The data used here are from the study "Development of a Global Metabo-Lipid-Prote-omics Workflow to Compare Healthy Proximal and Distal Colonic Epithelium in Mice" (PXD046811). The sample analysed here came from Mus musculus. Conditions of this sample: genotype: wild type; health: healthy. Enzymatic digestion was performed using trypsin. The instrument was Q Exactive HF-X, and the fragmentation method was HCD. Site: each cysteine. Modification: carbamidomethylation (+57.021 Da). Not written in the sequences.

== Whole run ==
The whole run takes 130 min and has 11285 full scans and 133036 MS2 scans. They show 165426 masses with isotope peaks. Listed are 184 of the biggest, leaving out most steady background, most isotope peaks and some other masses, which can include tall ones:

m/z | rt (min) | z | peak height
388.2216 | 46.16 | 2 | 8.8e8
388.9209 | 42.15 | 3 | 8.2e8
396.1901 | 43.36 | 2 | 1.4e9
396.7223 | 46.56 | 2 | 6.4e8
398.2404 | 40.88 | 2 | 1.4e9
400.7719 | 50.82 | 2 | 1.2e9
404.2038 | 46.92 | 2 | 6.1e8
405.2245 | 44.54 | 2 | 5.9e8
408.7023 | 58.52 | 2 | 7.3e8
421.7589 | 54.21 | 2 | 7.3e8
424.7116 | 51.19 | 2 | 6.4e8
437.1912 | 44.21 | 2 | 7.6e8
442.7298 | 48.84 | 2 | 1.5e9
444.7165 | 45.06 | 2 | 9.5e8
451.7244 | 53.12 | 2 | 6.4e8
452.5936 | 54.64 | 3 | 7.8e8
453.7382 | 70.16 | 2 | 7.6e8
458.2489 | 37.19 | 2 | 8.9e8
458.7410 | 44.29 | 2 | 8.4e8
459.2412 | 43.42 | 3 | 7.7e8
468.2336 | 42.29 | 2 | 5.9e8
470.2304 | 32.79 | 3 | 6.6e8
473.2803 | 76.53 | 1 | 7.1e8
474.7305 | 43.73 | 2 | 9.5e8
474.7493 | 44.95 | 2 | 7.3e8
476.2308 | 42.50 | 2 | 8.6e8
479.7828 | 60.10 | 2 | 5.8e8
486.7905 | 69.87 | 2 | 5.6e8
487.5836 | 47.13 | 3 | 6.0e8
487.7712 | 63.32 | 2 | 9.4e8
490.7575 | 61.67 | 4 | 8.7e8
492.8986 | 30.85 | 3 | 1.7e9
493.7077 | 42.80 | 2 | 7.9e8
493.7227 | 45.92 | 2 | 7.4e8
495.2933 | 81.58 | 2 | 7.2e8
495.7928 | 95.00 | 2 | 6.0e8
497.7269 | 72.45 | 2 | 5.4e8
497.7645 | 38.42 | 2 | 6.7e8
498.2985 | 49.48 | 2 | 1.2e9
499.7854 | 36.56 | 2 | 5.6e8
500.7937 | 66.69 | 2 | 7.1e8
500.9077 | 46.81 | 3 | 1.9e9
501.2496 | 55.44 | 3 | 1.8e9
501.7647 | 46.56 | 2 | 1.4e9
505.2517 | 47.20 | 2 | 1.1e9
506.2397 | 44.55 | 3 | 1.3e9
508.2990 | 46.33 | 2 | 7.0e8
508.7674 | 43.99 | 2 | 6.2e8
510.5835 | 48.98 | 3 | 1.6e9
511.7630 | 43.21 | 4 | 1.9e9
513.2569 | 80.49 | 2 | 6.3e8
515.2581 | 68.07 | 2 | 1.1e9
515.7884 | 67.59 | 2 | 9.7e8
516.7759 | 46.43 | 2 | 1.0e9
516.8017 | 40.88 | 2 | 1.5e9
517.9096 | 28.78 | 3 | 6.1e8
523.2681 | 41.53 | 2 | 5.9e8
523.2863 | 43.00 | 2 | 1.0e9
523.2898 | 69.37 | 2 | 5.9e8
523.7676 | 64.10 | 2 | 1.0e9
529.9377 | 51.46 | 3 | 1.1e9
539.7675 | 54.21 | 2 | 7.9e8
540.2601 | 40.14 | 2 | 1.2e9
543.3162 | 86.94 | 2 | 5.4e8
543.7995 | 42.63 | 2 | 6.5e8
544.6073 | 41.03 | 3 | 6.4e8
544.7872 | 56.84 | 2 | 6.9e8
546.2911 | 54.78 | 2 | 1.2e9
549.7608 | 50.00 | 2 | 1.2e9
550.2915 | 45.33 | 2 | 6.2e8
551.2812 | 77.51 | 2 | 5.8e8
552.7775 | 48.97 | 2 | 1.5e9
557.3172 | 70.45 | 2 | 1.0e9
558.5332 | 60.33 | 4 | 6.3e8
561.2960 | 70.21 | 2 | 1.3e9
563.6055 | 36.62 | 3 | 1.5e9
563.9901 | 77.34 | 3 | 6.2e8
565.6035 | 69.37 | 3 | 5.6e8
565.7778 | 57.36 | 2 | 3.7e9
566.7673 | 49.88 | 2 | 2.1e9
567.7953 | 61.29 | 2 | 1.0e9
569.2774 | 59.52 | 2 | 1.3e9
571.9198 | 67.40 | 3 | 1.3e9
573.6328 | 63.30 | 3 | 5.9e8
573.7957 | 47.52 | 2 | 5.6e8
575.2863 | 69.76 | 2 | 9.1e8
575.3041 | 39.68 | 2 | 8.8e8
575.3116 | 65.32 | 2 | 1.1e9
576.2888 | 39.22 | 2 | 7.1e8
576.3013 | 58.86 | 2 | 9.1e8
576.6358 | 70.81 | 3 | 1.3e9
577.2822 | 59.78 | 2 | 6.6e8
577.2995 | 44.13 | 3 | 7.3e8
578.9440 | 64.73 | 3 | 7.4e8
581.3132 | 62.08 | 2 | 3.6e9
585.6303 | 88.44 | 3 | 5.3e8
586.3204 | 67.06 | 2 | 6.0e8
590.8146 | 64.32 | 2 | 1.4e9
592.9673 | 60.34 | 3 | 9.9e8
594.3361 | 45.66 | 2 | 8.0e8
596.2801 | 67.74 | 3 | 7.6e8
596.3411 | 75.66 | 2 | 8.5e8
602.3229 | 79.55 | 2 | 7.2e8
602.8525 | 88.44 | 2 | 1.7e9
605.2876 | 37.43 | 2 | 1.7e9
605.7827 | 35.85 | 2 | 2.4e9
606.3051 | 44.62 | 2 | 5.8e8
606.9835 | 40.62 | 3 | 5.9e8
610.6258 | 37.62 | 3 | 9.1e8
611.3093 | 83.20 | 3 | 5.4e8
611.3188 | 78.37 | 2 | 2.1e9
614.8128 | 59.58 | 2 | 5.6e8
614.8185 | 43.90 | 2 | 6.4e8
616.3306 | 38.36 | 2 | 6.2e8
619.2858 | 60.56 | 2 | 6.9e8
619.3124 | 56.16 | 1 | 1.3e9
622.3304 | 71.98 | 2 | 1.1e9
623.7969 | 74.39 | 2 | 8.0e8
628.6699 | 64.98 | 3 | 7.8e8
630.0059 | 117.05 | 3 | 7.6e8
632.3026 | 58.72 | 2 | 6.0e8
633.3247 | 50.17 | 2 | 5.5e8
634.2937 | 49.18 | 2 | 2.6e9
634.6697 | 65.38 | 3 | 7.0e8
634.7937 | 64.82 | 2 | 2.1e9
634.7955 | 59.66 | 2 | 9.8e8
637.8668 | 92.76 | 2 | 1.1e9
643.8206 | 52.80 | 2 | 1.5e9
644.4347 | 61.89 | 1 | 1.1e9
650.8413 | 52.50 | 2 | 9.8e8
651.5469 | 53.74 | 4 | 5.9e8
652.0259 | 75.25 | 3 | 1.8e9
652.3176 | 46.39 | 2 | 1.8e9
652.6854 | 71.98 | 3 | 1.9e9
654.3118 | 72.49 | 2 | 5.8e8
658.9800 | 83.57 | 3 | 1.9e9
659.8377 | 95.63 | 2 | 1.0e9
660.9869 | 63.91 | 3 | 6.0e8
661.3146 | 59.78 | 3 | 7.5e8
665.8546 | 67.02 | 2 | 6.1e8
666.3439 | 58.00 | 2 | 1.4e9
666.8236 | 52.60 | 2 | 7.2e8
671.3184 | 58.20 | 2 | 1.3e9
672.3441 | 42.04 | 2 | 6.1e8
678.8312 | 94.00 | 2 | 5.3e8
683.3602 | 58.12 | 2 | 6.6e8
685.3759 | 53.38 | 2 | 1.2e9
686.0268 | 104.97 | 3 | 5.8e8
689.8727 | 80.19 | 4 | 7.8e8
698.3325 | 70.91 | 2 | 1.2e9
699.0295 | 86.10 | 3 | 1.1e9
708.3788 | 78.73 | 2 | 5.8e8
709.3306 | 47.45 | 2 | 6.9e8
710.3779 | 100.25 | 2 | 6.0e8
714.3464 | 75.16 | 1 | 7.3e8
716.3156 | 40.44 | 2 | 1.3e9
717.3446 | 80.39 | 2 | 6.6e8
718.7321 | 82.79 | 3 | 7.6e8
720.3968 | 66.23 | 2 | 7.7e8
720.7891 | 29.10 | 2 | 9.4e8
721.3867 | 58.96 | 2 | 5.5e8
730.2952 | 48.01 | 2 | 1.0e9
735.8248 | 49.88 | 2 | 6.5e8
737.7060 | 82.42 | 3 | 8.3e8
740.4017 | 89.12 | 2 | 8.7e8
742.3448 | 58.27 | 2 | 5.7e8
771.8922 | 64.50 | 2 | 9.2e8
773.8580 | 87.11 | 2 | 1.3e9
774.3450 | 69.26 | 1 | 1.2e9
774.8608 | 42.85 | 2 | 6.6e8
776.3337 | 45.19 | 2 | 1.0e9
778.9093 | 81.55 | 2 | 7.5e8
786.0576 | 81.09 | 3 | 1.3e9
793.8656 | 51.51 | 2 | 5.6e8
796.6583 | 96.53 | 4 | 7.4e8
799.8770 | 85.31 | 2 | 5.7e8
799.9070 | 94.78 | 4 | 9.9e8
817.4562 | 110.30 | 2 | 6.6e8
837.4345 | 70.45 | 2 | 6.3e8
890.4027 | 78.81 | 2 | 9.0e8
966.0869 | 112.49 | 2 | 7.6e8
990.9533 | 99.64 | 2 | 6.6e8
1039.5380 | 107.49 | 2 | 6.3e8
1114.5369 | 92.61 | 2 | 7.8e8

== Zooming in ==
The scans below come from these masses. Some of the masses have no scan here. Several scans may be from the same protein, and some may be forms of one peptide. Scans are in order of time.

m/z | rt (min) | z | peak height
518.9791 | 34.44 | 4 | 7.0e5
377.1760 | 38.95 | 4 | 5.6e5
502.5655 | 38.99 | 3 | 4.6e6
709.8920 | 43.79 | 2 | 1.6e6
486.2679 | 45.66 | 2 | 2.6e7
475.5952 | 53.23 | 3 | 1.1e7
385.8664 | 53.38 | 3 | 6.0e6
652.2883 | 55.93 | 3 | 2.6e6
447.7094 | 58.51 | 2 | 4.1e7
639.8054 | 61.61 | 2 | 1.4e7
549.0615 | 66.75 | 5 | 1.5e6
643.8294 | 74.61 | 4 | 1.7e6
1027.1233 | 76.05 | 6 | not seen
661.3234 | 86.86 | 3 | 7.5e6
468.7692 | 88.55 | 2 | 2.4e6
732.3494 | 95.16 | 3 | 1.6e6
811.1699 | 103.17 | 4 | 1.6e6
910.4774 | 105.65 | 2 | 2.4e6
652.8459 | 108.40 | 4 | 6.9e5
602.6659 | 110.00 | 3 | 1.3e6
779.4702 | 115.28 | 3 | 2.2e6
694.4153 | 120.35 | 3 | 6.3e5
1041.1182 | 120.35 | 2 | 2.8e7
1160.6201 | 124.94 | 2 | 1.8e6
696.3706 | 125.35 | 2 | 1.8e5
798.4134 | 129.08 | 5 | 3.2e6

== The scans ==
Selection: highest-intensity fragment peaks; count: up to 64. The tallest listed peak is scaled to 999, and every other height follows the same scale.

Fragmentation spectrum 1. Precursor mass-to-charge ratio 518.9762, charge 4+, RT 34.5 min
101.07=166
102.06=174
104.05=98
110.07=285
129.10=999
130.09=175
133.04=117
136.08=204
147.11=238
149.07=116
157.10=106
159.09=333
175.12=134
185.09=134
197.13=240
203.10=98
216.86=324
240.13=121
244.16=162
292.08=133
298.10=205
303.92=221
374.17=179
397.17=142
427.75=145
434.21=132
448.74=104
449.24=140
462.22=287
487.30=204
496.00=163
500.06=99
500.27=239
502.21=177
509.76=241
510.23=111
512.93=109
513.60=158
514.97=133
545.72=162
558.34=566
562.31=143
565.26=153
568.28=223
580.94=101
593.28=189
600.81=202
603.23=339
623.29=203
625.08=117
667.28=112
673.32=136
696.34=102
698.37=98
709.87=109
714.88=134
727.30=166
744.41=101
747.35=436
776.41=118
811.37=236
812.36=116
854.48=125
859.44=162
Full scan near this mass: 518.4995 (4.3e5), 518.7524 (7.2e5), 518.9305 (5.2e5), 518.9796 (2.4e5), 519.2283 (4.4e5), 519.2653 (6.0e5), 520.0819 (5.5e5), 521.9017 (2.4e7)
Top hit: CHVTIEKDGGCNHMVCR
Reliability: 99%
Lower-ranked matches: none
Source protein: E3 ubiquitin-protein ligase ARIH1 (Arih1, Q9Z1K5)
Fragment annotation: 102.06 (immonium E), 104.05 (immonium M), 110.07 (immonium H), 133.04 (a1), 175.12 (y1), 298.10 (b2), 397.17 (b3), 434.21 (y3), 545.72 (y9 2+), 565.26 (y4), 593.28 (b5-H2O), 603.23 (y10 2+), 667.28 (y11 2+)
Likely co-fragmented peptide: GRAPGEQDWASRPK, 3+, precursor 518.93. Ions: 147.11 (y1), 244.16 (y2), 487.30 (y4), 558.34 (y5), 568.28 (b6), 696.34 (b7), 744.41 (y6), 859.44 (y7)

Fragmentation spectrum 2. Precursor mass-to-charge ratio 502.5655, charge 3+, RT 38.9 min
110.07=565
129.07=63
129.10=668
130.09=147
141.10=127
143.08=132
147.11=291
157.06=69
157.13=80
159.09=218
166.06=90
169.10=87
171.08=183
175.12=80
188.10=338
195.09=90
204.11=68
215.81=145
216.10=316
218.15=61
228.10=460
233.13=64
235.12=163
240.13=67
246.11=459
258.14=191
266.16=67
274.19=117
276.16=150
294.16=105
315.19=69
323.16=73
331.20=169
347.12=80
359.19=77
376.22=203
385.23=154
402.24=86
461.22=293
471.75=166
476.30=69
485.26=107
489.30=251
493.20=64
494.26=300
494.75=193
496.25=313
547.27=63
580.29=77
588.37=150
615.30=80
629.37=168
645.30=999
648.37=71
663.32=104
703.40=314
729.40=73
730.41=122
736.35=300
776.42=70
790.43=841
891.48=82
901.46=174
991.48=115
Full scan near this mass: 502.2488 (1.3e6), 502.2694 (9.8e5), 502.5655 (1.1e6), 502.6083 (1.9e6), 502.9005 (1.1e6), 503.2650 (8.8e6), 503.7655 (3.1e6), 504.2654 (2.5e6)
Top hit: WCPAPDCHHVVK
Reliability: 90%
Lower-ranked matches: none
Source protein: E3 ubiquitin-protein ligase ARIH1 (Arih1, Q9Z1K5)
Fragment annotation: 110.07 (immonium H), 129.10 (y1-H2O), 130.09 (y1-NH3), 147.11 (y1), 159.09 (immonium W), 347.12 (b2), 496.25 (y8 2+), 580.29 (y10 2+), 991.48 (y8)
Likely co-fragmented peptide: NTSDVISAAK, 2+, precursor 503.26. Ions: 216.10 (b2), 218.15 (y2), 376.22 (y4), 489.30 (y5), 588.37 (y6), 703.40 (y7), 790.43 (y8), 891.48 (y9)

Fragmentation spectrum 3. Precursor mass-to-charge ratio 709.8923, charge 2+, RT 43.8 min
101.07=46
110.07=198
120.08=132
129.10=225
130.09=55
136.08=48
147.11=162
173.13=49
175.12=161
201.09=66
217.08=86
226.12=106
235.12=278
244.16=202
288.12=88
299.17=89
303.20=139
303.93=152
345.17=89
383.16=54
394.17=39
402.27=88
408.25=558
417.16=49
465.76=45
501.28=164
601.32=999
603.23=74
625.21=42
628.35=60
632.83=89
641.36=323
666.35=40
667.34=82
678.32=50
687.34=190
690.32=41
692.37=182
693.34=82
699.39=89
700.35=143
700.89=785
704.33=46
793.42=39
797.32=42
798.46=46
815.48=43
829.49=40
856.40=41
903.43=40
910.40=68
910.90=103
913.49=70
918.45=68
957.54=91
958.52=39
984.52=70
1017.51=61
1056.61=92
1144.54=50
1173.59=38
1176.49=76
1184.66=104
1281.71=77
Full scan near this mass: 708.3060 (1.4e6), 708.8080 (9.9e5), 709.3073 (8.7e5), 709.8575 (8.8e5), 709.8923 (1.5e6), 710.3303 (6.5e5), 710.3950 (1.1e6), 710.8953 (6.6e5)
Top hit: HPQVQEAQVVGVK
Reliability: 99%
Lower-ranked matches: none
Source protein: Medium-chain acyl-CoA ligase ACSF2, mitochondrial (Acsf2, Q8VCW8)
Fragment annotation: 101.07 (immonium Q), 110.07 (immonium H), 129.10 (y1-H2O), 130.09 (y1-NH3), 147.11 (y1), 235.12 (b2), 299.17 (AQV internal), 303.20 (y3), 345.17 (b3-H2O), 402.27 (y4), 641.36 (y12 2+), 700.89 (precursor-H2O 2+), 829.49 (y8), 918.45 (b8), 957.54 (y9), 1017.51 (b9), 1056.61 (y10), 1173.59 (b11), 1184.66 (y11), 1281.71 (y12)

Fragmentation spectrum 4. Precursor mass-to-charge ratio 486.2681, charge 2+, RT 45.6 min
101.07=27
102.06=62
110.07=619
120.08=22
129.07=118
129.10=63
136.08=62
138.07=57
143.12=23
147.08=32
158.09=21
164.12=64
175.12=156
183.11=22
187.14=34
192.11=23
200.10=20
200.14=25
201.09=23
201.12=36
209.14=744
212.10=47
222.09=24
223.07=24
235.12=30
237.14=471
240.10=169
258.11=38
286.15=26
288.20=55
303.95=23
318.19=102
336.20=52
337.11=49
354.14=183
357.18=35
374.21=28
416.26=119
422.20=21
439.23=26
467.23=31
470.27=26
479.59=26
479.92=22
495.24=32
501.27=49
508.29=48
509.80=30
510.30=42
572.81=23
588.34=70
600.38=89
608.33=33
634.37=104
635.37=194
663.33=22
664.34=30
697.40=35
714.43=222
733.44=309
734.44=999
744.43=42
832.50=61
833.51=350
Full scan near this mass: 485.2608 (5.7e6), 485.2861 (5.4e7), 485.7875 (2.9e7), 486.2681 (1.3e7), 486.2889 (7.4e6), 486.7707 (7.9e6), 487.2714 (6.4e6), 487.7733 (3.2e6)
Top hit: EQNLAQLR
Reliability: 99%
Lower-ranked matches: none
Source protein: Medium-chain acyl-CoA ligase ACSF2, mitochondrial (Acsf2, Q8VCW8)
Fragment annotation: 101.07 (immonium Q), 102.06 (a1), 158.09 (y1-NH3), 175.12 (y1), 240.10 (b2-H2O), 258.11 (b2), 288.20 (y2), 354.14 (b3-H2O), 416.26 (y3), 467.23 (b4-H2O), 470.27 (y4-NH3), 600.38 (y5), 697.40 (y6-NH3), 714.43 (y6)
Likely co-fragmented peptide: HVVFIAQR, 2+, precursor 485.29. Ions: 237.14 (b2), 336.20 (b3), 374.21 (y3), 634.37 (y5), 733.44 (y6), 832.50 (y7)

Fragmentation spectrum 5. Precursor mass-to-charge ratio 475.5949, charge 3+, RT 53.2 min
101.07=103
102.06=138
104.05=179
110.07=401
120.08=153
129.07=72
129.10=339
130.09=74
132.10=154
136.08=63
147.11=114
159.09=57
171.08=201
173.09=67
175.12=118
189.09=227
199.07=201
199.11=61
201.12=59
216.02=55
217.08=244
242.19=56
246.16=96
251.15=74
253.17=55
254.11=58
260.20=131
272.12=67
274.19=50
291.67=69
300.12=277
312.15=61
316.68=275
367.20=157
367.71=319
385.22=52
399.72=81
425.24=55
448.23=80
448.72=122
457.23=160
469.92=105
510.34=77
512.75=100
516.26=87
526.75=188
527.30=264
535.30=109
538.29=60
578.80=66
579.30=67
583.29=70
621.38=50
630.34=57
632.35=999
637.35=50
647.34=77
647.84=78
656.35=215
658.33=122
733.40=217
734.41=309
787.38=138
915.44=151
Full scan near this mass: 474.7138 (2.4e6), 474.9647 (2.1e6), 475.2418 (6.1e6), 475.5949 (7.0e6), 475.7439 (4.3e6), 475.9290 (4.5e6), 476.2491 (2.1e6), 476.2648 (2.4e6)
Top hit: LREQMEQHLKL
Reliability: 99%
Lower-ranked matches: none
Source protein: Medium-chain acyl-CoA ligase ACSF2, mitochondrial (Acsf2, Q8VCW8)
Fragment annotation: 101.07 (immonium Q), 102.06 (immonium E), 104.05 (immonium M), 110.07 (immonium H), 132.10 (y1), 242.19 (y2-H2O), 253.17 (b2-NH3), 260.20 (y2), 469.92 (precursor-NH3 3+), 510.34 (y4), 526.75 (b8 2+), 583.29 (b9 2+), 621.38 (y5-NH3), 630.34 (a5), 647.34 (b10 2+), 647.84 (y10-NH3 2+), 656.35 (y10 2+), 658.33 (b5), 787.38 (b6), 915.44 (b7)

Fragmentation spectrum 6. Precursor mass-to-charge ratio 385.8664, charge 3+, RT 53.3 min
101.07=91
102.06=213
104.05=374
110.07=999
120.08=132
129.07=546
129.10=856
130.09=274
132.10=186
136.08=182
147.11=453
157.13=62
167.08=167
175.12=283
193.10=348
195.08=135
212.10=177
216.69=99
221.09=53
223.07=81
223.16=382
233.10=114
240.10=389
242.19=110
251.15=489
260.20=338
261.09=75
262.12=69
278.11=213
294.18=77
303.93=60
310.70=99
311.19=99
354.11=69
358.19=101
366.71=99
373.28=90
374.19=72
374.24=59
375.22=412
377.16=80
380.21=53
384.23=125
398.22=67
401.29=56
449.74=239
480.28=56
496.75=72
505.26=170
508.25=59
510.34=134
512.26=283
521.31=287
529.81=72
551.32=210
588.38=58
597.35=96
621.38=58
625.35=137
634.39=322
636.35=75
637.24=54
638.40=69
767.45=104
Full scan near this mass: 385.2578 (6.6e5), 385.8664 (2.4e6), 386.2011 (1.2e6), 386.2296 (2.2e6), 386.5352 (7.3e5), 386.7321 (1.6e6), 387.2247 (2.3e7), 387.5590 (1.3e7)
Against scan 5, the neutral mass is about 269.19 Da lighter. Shared peaks include that scan's y1, y2 and y4.
Top hit: EQMEQHLKL
Reliability: 99%
Lower-ranked matches: none
Source protein: Medium-chain acyl-CoA ligase ACSF2, mitochondrial (Acsf2, Q8VCW8)
Fragment annotation: 101.07 (immonium Q), 102.06 (a1), 104.05 (immonium M), 110.07 (immonium H), 132.10 (y1), 240.10 (b2-H2O), 242.19 (y2-H2O), 260.20 (y2), 311.19 (y5-NH3 2+), 373.28 (y3), 375.22 (y6-H2O 2+), 384.23 (y6 2+), 449.74 (y7 2+), 505.26 (y8-NH3 2+), 510.34 (y4), 621.38 (y5-NH3), 638.40 (y5), 767.45 (y6)

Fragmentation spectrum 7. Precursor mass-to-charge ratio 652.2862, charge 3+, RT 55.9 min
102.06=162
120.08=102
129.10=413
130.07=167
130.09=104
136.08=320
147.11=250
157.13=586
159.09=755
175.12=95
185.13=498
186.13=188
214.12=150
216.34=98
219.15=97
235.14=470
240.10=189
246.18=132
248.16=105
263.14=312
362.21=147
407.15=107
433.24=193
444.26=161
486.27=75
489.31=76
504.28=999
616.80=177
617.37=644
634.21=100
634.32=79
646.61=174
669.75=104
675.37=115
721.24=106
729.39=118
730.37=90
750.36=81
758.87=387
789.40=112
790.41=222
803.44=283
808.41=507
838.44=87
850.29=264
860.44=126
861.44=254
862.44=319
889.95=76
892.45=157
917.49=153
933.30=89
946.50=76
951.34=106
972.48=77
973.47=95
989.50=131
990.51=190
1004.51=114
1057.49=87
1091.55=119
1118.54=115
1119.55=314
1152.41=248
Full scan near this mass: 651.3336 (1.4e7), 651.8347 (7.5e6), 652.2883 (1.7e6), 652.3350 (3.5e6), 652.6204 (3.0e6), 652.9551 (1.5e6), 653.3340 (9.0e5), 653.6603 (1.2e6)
Top hit: KCDDDSETSNWIAANTK
Reliability: 99%
Lower-ranked matches: none
Source protein: E3 ubiquitin-protein ligase ARIH1 (Arih1, Q9Z1K5)
Fragment annotation: 102.06 (immonium E), 129.10 (y1-H2O), 130.09 (y1-NH3), 147.11 (y1), 159.09 (immonium W), 248.16 (y2), 362.21 (y3), 433.24 (y4), 486.27 (y5-H2O), 504.28 (y5), 617.37 (y6), 634.21 (b5), 646.61 (precursor-NH3 3+), 669.75 (b11 2+), 721.24 (b6), 803.44 (y7), 850.29 (b7), 917.49 (y8), 951.34 (b8), 1152.41 (b10)

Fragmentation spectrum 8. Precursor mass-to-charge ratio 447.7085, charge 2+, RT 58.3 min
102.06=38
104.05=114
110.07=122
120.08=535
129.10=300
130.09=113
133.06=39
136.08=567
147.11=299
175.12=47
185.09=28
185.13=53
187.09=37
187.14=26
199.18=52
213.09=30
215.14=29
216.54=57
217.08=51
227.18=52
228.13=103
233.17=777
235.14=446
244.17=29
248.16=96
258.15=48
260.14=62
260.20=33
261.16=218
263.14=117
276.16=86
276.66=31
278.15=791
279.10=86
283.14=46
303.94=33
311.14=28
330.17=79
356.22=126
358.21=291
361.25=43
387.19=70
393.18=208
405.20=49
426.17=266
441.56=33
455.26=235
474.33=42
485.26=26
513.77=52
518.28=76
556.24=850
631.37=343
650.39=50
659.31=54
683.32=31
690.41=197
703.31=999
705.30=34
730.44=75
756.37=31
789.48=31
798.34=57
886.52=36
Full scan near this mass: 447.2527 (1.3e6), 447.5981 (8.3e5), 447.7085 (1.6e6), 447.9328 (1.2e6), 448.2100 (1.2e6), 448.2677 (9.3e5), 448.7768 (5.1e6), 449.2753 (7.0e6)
Top hit: unassigned

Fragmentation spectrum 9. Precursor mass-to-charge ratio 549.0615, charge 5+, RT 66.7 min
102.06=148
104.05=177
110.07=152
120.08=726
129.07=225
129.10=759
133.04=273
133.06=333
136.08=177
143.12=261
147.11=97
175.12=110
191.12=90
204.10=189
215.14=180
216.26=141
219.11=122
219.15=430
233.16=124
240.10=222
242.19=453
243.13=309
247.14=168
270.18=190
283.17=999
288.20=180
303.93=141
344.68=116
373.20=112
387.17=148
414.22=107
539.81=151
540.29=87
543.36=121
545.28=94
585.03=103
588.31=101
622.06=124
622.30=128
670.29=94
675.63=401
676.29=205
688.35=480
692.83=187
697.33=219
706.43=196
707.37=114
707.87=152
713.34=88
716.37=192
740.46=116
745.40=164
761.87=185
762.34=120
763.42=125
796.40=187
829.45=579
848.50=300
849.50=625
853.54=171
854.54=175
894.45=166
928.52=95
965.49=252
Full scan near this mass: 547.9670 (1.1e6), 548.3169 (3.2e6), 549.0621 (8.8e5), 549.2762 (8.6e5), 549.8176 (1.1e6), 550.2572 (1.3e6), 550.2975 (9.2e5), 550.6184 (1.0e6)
Top hit: EQFALKPMNCPGHCLMFDHRPR
Reliability: 90%
Lower-ranked matches: none
Source protein: Threonine--tRNA ligase 1, cytoplasmic (Tars1, Q9D0R2)
Fragment annotation: 102.06 (a1), 104.05 (immonium M), 110.07 (immonium H), 120.08 (immonium F), 133.04 (immonium C(cam)), 175.12 (y1), 240.10 (b2-H2O), 283.17 (y4 2+), 387.17 (b3-H2O), 414.22 (y6 2+), 675.63 (y16 3+), 713.34 (y11 2+), 761.87 (y12 2+)

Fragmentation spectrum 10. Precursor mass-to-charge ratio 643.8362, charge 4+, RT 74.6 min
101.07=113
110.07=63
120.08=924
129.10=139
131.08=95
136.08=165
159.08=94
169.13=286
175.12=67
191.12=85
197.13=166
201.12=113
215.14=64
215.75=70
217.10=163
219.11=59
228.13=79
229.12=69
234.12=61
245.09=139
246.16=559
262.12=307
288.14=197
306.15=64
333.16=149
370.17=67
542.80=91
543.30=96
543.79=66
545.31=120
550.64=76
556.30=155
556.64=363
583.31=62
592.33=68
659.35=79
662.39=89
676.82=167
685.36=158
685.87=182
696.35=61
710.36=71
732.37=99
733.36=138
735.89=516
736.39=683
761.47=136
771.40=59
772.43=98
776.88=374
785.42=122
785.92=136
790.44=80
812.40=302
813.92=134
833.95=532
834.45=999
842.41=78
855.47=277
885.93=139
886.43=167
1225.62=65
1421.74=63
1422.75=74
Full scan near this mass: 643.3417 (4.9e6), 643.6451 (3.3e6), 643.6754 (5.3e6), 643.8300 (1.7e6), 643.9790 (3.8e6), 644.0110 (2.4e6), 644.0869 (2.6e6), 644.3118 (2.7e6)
Top hit: TLSYLMPGFIHLDSQPLAREQR
Reliability: 60%
Lower-ranked matches: none
Source protein: RNA helicase (Ddx43, D3Z6P9), if the peptide is right
Fragment annotation: 101.07 (immonium Q), 110.07 (immonium H), 120.08 (immonium F), 136.08 (immonium Y), 175.12 (y1), 197.13 (b2-H2O), 215.14 (b2), 542.80 (y9 2+), 543.30 (y9 2+ isotope), 659.35 (y5), 735.89 (b13-H2O 2+), 736.39 (b13-H2O 2+ isotope), 855.47 (y14 2+)

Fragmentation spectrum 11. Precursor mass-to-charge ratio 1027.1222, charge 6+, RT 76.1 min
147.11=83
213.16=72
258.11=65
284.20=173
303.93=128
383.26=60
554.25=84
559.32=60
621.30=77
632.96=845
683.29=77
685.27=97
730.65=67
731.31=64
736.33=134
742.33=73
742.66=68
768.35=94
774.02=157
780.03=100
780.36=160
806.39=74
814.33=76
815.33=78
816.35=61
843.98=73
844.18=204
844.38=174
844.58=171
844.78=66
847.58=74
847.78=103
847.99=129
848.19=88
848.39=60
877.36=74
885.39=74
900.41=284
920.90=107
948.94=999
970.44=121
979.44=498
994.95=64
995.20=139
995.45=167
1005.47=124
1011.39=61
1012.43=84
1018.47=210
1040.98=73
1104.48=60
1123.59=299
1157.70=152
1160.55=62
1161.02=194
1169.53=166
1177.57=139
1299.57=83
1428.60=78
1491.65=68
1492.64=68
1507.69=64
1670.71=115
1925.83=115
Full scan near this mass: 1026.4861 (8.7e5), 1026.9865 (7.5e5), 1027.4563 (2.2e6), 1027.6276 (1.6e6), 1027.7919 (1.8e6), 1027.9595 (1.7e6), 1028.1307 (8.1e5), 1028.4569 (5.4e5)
Top hit: unknown
Part of the spectrum fits: VLAVNQENEQLMEDYEK, 2+, precursor 1026.48. Ions: 147.11 (y1), 213.16 (b2), 284.20 (b3), 383.26 (b4), 554.25 (y4), 683.29 (y5), 814.33 (y6)

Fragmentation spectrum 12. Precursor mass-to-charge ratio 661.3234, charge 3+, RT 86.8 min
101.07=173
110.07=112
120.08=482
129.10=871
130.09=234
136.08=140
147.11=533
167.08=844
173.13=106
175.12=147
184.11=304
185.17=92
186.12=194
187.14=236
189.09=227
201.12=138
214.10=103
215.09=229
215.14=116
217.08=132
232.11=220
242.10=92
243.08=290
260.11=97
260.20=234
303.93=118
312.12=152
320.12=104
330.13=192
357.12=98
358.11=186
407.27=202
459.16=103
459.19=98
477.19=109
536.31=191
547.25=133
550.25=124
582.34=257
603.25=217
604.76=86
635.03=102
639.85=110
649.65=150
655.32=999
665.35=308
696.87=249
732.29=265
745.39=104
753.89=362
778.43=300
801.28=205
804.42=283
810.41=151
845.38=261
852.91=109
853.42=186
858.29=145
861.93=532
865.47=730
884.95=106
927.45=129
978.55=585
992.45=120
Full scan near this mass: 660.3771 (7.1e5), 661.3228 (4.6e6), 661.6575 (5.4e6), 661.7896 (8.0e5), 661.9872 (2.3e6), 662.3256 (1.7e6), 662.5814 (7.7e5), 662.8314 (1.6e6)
Top hit: QMDTNNDGKLSLEEFIK
Reliability: 99%
Lower-ranked matches: none
Source protein: Hippocalcin-like protein 1 (Hpcal1, P62748)
Fragment annotation: 101.07 (a1), 120.08 (immonium F), 129.10 (y1-H2O), 130.09 (y1-NH3), 147.11 (y1), 173.13 (LS-CO internal), 186.12 (GK internal), 189.09 (DT-CO internal), 201.12 (LS internal), 217.08 (DT internal), 232.11 (a2), 242.10 (b2-H2O), 243.08 (b2-NH3), 260.11 (b2), 260.20 (y2), 357.12 (b3-H2O), 358.11 (b3-NH3), 407.27 (y3), 536.31 (y4), 550.25 (b10-H2O 2+), 582.34 (y10 2+), 639.85 (y11 2+), 655.32 (precursor-H2O 3+), 665.35 (y5), 696.87 (y12 2+), 745.39 (y13-NH3 2+), 753.89 (y13 2+), 778.43 (y6), 801.28 (b7-H2O), 804.42 (y14 2+), 853.42 (y15-NH3 2+), 861.93 (y15 2+), 865.47 (y7), 927.45 (y16 2+), 978.55 (y8)

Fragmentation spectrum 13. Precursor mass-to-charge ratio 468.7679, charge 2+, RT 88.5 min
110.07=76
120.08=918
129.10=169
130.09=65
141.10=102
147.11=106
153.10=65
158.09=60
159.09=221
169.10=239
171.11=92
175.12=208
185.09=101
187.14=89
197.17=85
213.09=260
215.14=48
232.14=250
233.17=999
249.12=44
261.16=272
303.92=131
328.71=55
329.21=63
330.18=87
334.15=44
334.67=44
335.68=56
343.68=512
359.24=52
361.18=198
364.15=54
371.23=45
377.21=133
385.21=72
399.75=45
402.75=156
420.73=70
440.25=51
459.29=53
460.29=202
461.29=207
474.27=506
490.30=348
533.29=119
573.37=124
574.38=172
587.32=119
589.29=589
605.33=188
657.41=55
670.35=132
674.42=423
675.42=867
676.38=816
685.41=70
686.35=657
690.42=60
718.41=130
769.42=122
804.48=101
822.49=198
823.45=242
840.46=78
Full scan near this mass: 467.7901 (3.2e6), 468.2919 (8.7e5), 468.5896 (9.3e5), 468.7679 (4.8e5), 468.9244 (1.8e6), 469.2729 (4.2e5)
Top hit: IFWLTTR
Reliability: 99%
Lower-ranked matches: none
Source protein: LLGL scribble cell polarity complex component 2 (Llgl2, Q3TJ91)
Fragment annotation: 120.08 (immonium F), 158.09 (y1-NH3), 159.09 (immonium W), 175.12 (y1), 233.17 (a2), 261.16 (b2), 330.18 (y5-NH3 2+), 377.21 (y3), 490.30 (y4), 676.38 (y5), 823.45 (y6)
Likely co-fragmented peptide: KIEFSLPDLEGR, 3+, precursor 468.59. Ions: 232.14 (y2), 361.18 (y3), 371.23 (b3), 474.27 (y4), 589.29 (y5), 605.33 (b5), 686.35 (y6), 718.41 (b6)

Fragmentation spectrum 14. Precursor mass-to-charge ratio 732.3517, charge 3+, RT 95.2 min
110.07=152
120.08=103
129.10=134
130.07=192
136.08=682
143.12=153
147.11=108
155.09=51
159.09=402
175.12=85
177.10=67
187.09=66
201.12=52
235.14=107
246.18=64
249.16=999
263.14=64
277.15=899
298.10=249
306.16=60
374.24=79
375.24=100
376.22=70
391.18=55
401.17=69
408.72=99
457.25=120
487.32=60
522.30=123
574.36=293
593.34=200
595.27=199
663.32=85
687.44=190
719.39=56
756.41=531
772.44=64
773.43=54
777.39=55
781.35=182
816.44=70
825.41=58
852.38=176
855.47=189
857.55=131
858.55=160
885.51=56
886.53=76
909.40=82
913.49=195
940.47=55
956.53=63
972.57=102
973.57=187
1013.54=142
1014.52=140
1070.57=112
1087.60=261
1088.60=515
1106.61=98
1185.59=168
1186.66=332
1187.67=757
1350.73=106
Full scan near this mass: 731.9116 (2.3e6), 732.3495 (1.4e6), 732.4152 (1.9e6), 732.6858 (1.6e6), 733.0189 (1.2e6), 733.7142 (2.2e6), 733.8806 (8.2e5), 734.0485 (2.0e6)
Top hit: HCPSLWAGTN(deam)GGTVYAFSLR
Reliability: 98%
Lower-ranked matches: none
Source protein: LLGL scribble cell polarity complex component 2 (Llgl2, Q3TJ91)
Fragment annotation: 110.07 (immonium H), 120.08 (immonium F), 136.08 (immonium Y), 159.09 (immonium W), 175.12 (y1), 298.10 (b2), 375.24 (y3), 391.18 (b6 2+), 522.30 (y4), 593.34 (y5), 595.27 (b5), 663.32 (y13-H2O 2+), 756.41 (y6), 781.35 (b6), 852.38 (b7), 855.47 (y7), 909.40 (b8), 940.47 (y18-H2O 2+), 956.53 (y8), 1013.54 (y9), 1070.57 (y10), 1185.59 (y11)

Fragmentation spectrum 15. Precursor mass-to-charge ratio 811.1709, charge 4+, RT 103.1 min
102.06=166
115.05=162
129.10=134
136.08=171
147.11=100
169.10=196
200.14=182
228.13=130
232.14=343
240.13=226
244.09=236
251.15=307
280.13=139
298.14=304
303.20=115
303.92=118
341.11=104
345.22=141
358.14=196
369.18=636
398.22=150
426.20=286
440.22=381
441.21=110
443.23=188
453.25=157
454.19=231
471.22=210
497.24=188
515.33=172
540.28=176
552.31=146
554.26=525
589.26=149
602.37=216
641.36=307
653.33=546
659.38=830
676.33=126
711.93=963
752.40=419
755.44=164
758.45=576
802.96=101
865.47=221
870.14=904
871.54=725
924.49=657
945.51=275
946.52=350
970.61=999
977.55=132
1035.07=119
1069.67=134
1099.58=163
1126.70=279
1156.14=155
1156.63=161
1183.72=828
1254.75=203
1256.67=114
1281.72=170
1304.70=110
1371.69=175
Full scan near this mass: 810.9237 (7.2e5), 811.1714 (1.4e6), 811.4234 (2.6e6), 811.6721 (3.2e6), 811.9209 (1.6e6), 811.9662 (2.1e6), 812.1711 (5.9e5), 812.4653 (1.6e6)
Against scan 3, this peptide measures about 1822.88 Da heavier. Recurring here: scan 3's y1, y3, y12 and y12 2+.
Top hit: GGENIYPAELEDFFLKHPQVQEAQVVGVK
Reliability: 90%
Lower-ranked matches: none
Source protein: Medium-chain acyl-CoA ligase ACSF2, mitochondrial (Acsf2, Q8VCW8)
Fragment annotation: 102.06 (immonium E), 115.05 (b2), 129.10 (y1-H2O), 136.08 (immonium Y), 147.11 (y1), 244.09 (b3), 280.13 (PAE-H2O internal), 298.14 (PAE internal), 303.20 (y3), 341.11 (b4-NH3), 358.14 (b4), 443.23 (a5), 454.19 (b5-NH3), 471.22 (b5), 641.36 (y12 2+), 653.33 (PQVQEA internal), 870.14 (y23 3+), 924.49 (y24 3+), 977.55 (y17 2+), 1035.07 (y18 2+), 1099.58 (y19 2+), 1156.14 (y20 2+), 1281.72 (y12), 1304.70 (y23 2+)

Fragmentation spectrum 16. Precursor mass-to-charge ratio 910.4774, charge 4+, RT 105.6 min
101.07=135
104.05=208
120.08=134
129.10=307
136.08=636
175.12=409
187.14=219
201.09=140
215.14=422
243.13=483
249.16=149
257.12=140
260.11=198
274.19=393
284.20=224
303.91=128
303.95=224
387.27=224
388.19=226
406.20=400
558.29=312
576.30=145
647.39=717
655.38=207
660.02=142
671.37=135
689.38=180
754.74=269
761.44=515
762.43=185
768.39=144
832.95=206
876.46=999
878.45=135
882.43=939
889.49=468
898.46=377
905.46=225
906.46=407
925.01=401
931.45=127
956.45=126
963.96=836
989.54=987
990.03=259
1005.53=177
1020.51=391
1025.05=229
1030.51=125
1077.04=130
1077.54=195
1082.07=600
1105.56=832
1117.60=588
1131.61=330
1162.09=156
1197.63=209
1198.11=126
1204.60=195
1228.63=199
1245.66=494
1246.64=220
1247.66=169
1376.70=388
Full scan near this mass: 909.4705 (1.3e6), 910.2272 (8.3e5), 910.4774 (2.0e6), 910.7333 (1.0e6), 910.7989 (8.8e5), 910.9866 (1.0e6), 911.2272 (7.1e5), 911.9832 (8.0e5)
Top hit: ILKNEANDPALKDELLAEANVMQQLDNPYIVR via the M+1 peak
Reliability: 90%
Lower-ranked matches: none
Source protein: Tyrosine-protein kinase SYK (Syk, P48025)
Fragment annotation: 101.07 (immonium Q), 104.05 (immonium M), 136.08 (immonium Y), 175.12 (y1), 201.09 (EA internal), 215.14 (EL-CO internal), 243.13 (EL internal), 257.12 (QQ internal), 260.11 (MQ internal), 274.19 (y2), 387.27 (y3), 647.39 (y5), 660.02 (b18 3+), 754.74 (b21 3+), 761.44 (y6), 832.95 (b15 2+), 876.46 (y7), 889.49 (b16 2+), 898.46 (b8), 925.01 (b17 2+), 989.54 (y8), 1025.05 (b19 2+), 1082.07 (b20 2+), 1117.60 (y9), 1131.61 (b21 2+), 1228.63 (y10-NH3), 1245.66 (y10), 1376.70 (y11)

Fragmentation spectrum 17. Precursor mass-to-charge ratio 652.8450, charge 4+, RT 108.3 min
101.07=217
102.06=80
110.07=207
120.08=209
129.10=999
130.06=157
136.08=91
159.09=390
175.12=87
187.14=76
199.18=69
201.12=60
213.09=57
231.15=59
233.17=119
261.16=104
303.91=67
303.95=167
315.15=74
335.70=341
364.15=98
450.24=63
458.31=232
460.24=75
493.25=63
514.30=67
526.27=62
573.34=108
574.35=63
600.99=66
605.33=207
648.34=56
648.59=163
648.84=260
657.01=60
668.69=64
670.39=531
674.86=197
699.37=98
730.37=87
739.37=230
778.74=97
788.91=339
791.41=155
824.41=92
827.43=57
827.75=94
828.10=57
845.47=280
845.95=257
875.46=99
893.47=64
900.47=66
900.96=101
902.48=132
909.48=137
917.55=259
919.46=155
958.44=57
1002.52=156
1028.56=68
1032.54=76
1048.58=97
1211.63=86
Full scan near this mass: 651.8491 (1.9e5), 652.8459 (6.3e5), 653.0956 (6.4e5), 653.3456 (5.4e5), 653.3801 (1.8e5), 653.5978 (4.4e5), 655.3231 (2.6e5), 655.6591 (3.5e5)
Top hit: KFDTLWQLVEHYSYKPDGLLR
Reliability: 99%
Lower-ranked matches: none
Source protein: Tyrosine-protein kinase SYK (Syk, P48025)
Fragment annotation: 101.07 (immonium Q), 102.06 (immonium E), 110.07 (immonium H), 120.08 (immonium F), 136.08 (immonium Y), 159.09 (immonium W), 175.12 (y1), 213.09 (PD internal), 315.15 (WQ internal), 335.70 (y6 2+), 364.15 (FDT internal), 450.24 (y11 3+), 458.31 (y4), 460.24 (b7 2+), 493.25 (y12 3+), 526.27 (y13 3+), 573.34 (y5), 605.33 (b5), 648.34 (precursor-H2O 4+), 648.59 (precursor-NH3 4+), 648.84 (precursor-NH3 4+ isotope), 668.69 (y16 3+), 670.39 (y6), 674.86 (y11 2+), 699.37 (b11 2+), 730.37 (y12-H2O 2+), 739.37 (y12 2+), 788.91 (y13 2+), 791.41 (b6), 824.41 (b13 2+), 827.43 (y20 3+), 900.47 (y15-H2O 2+), 900.96 (y15-NH3 2+), 909.48 (y15 2+), 919.46 (b7), 1002.52 (y16 2+), 1032.54 (b8), 1048.58 (y9), 1211.63 (y10)

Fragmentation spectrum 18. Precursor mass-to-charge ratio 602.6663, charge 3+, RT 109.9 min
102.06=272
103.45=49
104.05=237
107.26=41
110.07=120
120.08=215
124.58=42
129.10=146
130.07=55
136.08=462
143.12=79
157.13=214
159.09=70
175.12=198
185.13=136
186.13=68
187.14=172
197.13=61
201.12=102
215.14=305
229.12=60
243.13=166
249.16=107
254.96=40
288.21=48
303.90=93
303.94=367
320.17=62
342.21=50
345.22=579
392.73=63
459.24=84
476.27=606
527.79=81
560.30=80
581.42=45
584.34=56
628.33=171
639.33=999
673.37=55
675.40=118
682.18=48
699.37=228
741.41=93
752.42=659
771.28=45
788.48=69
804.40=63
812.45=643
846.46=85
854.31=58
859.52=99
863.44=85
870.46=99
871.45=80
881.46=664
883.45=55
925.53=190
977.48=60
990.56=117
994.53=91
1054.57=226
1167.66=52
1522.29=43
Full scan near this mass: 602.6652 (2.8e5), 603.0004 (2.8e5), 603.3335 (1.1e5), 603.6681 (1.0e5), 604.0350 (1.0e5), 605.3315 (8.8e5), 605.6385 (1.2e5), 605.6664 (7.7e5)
Top hit: AIGKVDDLLELYMGIR
Reliability: 99%
Lower-ranked matches: none
Source protein: PDZ domain-containing protein GIPC2 (Gipc2, Q9Z2H7)
Fragment annotation: 102.06 (immonium E), 104.05 (immonium M), 136.08 (immonium Y), 157.13 (a2), 175.12 (y1), 185.13 (b2), 186.13 (GK internal), 201.12 (DL-CO internal), 215.14 (LE-CO internal), 229.12 (DL internal), 243.13 (LE internal), 288.21 (y2), 320.17 (y5 2+), 345.22 (y3), 459.24 (y4-NH3), 476.27 (y4), 527.79 (b10 2+), 584.34 (b6), 639.33 (y5), 699.37 (b7), 752.42 (y6), 812.45 (b8), 863.44 (y7-H2O), 881.46 (y7), 925.53 (b9), 994.53 (y8), 1054.57 (b10), 1167.66 (b11)

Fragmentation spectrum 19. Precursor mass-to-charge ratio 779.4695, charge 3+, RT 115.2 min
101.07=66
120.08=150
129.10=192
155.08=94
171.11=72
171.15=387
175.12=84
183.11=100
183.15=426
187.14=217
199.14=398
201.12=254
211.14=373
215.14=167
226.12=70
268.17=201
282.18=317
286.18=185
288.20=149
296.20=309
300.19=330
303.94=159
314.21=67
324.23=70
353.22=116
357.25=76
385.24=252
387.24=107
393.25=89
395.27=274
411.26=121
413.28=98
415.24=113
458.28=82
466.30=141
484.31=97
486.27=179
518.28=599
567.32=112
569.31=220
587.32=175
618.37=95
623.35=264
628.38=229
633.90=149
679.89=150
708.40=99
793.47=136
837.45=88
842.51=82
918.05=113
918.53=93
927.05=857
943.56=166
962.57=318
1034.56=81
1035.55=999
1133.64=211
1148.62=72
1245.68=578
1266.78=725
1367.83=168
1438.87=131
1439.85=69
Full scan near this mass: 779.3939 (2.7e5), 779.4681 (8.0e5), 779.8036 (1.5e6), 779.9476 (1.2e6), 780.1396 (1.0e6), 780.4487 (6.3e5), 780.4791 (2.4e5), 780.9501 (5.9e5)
Top hit: VVTIAPGLFATPLLTTLPEKVR
Reliability: 99%
Lower-ranked matches: none
Source protein: 3-hydroxyacyl-CoA dehydrogenase type-2 (Hsd17b10, O08756)
Fragment annotation: 120.08 (immonium F), 155.08 (PG internal), 171.11 (GL internal), 171.15 (a2), 175.12 (y1), 183.11 (VT-H2O internal), 183.15 (PL-CO internal), 187.14 (TI-CO internal), 199.14 (b2), 201.12 (VT internal), 211.14 (PL internal), 215.14 (TI internal), 226.12 (APG internal), 268.17 (PGL internal), 282.18 (b3-H2O), 286.18 (TIA internal), 296.20 (VTI-H2O internal), 300.19 (b3), 314.21 (VTI internal), 324.23 (PLL internal), 395.27 (b4-H2O), 413.28 (b4), 415.24 (PGLF internal), 466.30 (b5-H2O), 484.31 (b5), 486.27 (PGLFA internal), 587.32 (PGLFAT internal), 628.38 (y5), 633.90 (y11 2+), 793.47 (y14 2+), 842.51 (y7), 918.05 (y17-H2O 2+), 918.53 (y17-NH3 2+), 927.05 (y17 2+), 943.56 (y8), 962.57 (y18 2+), 1266.78 (y11), 1367.83 (y12), 1438.87 (y13)

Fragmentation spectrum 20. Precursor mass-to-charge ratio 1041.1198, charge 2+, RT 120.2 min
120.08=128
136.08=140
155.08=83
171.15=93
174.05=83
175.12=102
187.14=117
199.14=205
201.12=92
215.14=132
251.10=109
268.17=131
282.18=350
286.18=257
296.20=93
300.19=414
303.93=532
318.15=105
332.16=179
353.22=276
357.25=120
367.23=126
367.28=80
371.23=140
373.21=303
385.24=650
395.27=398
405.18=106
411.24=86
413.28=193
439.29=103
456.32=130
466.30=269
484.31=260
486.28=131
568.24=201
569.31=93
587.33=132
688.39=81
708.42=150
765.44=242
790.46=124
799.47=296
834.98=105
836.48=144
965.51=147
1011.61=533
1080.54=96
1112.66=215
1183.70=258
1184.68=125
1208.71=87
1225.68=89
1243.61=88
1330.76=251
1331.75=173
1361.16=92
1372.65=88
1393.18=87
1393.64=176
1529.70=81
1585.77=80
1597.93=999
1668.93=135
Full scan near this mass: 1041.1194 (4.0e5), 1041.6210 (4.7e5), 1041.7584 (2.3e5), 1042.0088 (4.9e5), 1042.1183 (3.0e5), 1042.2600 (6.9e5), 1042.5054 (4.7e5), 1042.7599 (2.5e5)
Relative to scan 19, this peptide measures about 255.16 Da lighter. The peaks in common include scan 19's b2, b3, b4 and b5. Shifted by that mass, divided by the ion's charge: that scan's y8 to 688.39 (y6 here), y11 to 1011.61 (y9 here), y12 to 1112.66 (y10 here), y13 to 1183.70 (y11 here), y17 2+ to 799.47 (y15 2+ here).
Top hit: VVTIAPGLFATPLLTTLPEK
Reliability: 99%
Lower-ranked matches: none
Source protein: 3-hydroxyacyl-CoA dehydrogenase type-2 (Hsd17b10, O08756)
Fragment annotation: 120.08 (immonium F), 155.08 (PG internal), 171.15 (a2), 187.14 (TI-CO internal), 199.14 (b2), 201.12 (VT internal), 215.14 (TI internal), 268.17 (PGL internal), 282.18 (b3-H2O), 286.18 (TIA internal), 300.19 (b3), 373.21 (y3), 395.27 (b4-H2O), 413.28 (b4), 456.32 (a5), 466.30 (b5-H2O), 484.31 (b5), 486.28 (PGLFA internal), 688.39 (y6), 790.46 (y15-H2O 2+), 799.47 (y15 2+), 834.98 (y16 2+), 1011.61 (y9), 1112.66 (y10), 1183.70 (y11), 1330.76 (y12), 1597.93 (y15)

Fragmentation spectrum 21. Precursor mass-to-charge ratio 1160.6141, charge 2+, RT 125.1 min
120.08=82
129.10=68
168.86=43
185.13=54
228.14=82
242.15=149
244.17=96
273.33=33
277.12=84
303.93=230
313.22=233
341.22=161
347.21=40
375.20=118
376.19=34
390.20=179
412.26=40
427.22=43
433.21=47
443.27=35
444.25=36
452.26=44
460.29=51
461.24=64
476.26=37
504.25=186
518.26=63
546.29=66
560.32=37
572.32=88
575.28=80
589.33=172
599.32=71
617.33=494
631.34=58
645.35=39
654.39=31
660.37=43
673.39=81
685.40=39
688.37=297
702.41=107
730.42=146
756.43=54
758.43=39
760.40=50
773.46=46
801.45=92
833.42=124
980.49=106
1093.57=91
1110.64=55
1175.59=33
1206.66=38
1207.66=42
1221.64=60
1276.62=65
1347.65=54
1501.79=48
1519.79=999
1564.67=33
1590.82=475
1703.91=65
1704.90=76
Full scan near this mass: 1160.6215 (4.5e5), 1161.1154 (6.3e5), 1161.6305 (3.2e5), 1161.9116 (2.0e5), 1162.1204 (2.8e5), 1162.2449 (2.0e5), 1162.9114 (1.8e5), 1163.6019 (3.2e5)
Top hit: IAGVFEIAPSEILFCTLNTPK
Reliability: 99%
Lower-ranked matches: none
Source protein: PDZ domain-containing protein GIPC2 (Gipc2, Q9Z2H7)
Fragment annotation: 120.08 (immonium F), 129.10 (y1-H2O), 185.13 (b2), 228.14 (LN internal), 242.15 (b3), 244.17 (y2), 277.12 (FE internal), 313.22 (a4), 341.22 (b4), 375.20 (AGVF internal), 376.19 (VFE internal), 390.20 (FEI internal), 427.22 (PSEI internal), 433.21 (GVFE internal), 461.24 (FEIA internal), 599.32 (b6-H2O), 617.33 (b6), 673.39 (y6), 730.42 (b7), 760.40 (y13 2+), 773.46 (a8), 801.45 (b8), 833.42 (y7), 980.49 (y8), 1093.57 (y9), 1206.66 (y10), 1207.66 (y10 isotope), 1501.79 (y13-H2O), 1519.79 (y13), 1590.82 (y14), 1703.91 (y15)

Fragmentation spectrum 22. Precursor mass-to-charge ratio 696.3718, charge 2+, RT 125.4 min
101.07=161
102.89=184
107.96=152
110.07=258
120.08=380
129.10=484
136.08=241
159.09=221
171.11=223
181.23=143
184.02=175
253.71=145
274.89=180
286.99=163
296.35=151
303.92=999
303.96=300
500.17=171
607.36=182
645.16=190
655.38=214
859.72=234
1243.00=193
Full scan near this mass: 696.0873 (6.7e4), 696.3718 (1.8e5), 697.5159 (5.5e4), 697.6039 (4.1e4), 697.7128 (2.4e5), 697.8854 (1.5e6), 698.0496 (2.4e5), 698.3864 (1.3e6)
Top hit: no reliable match

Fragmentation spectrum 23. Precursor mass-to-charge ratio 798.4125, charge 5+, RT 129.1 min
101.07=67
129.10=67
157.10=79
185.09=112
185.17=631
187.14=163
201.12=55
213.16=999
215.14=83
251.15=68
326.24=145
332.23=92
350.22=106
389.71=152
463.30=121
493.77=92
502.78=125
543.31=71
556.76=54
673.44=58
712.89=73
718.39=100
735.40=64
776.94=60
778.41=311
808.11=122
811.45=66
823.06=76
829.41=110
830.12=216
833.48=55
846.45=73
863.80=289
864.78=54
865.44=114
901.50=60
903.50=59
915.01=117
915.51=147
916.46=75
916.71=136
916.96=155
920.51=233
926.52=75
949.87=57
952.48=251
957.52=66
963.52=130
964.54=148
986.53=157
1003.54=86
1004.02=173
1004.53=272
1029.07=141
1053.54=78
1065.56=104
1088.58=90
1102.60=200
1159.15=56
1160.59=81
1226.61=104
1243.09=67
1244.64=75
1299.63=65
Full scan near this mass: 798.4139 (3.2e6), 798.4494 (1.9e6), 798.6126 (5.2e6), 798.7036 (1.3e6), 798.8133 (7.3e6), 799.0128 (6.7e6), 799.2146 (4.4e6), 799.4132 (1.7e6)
Top hit: LVLPSPLYHCLGSVGGTMVSMMHGATLLLSSPSFN(deam)GKK
Reliability: 85%
Lower-ranked matches: none
Source protein: Medium-chain acyl-CoA ligase ACSF2, mitochondrial (Acsf2, Q8VCW8)
Fragment annotation: 129.10 (y1-H2O), 185.17 (a2), 213.16 (b2), 326.24 (b3), 332.23 (y3), 389.71 (y7 2+), 778.41 (y7), 865.44 (y8), 952.48 (y9), 1004.02 (y19 2+), 1053.54 (y20 2+), 1065.56 (y10), 1160.59 (y22-H2O 2+), 1226.61 (y24 2+)

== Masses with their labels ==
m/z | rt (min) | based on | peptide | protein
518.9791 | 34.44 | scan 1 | CHVTIEKDGGCNHMVCR | Arih1
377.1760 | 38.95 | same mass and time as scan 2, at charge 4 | WCPAPDCHHVVK | Arih1
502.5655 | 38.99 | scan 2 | WCPAPDCHHVVK | Arih1
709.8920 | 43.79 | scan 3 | HPQVQEAQVVGVK | Acsf2
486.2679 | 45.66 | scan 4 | EQNLAQLR | Acsf2
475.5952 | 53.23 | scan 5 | LREQMEQHLKL | Acsf2
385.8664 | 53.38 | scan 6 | EQMEQHLKL | Acsf2
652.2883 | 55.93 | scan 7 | KCDDDSETSNWIAANTK | Arih1
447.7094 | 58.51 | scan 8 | unassigned | -
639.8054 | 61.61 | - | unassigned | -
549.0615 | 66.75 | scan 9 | EQFALKPMNCPGHCLMFDHRPR | Tars1
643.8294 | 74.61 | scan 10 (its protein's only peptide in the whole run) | TLSYLMPGFIHLDSQPLAREQR (uncertain) | Ddx43, if the peptide is right (rests on one peptide)
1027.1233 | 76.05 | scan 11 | unassigned | -
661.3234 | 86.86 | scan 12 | QMDTNNDGKLSLEEFIK | Hpcal1
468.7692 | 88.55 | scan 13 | IFWLTTR | Llgl2
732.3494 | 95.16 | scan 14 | HCPSLWAGTN(deam)GGTVYAFSLR | Llgl2
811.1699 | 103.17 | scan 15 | GGENIYPAELEDFFLKHPQVQEAQVVGVK | Acsf2
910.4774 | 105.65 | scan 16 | ILKNEANDPALKDELLAEANVMQQLDNPYIVR via the M+1 peak | Syk
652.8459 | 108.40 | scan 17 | KFDTLWQLVEHYSYKPDGLLR | Syk
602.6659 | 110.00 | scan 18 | AIGKVDDLLELYMGIR | Gipc2
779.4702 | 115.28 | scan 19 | VVTIAPGLFATPLLTTLPEKVR | Hsd17b10
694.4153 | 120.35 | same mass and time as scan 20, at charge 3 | VVTIAPGLFATPLLTTLPEK | Hsd17b10
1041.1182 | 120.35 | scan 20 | VVTIAPGLFATPLLTTLPEK | Hsd17b10
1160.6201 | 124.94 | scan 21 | IAGVFEIAPSEILFCTLNTPK | Gipc2
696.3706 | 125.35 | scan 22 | unassigned | -
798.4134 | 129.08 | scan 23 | LVLPSPLYHCLGSVGGTMVSMMHGATLLLSSPSFN(deam)GKK | Acsf2

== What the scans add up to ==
- Scans 1, 2 and 7: 3 peptides of E3 ubiquitin-protein ligase ARIH1 (Arih1, Q9Z1K5). These scans cover residues 273-284, 324-340 and 345-361 of its 555 residues.
- Scans 3, 4, 5, 6, 15 and 23: 6 peptides of Medium-chain acyl-CoA ligase ACSF2, mitochondrial (Acsf2, Q8VCW8). These scans cover residues 239-246, 303-340, 516-544 and 605-615 of its 615 residues.
- Scans 13 and 14: 2 peptides of LLGL scribble cell polarity complex component 2 (Llgl2, Q3TJ91). These scans cover residues 286-292 and 731-750 of its 1027 residues.
- Scans 16 and 17: 2 peptides of Tyrosine-protein kinase SYK (Syk, P48025). These scans cover residues 232-252 and 397-428 of its 629 residues.
- Scans 18 and 21: 2 peptides of PDZ domain-containing protein GIPC2 (Gipc2, Q9Z2H7). These scans cover residues 70-90 and 246-261 of its 314 residues.
- Scans 19 and 20: 2 peptides of 3-hydroxyacyl-CoA dehydrogenase type-2 (Hsd17b10, O08756). These scans cover residues 193-214 of its 261 residues.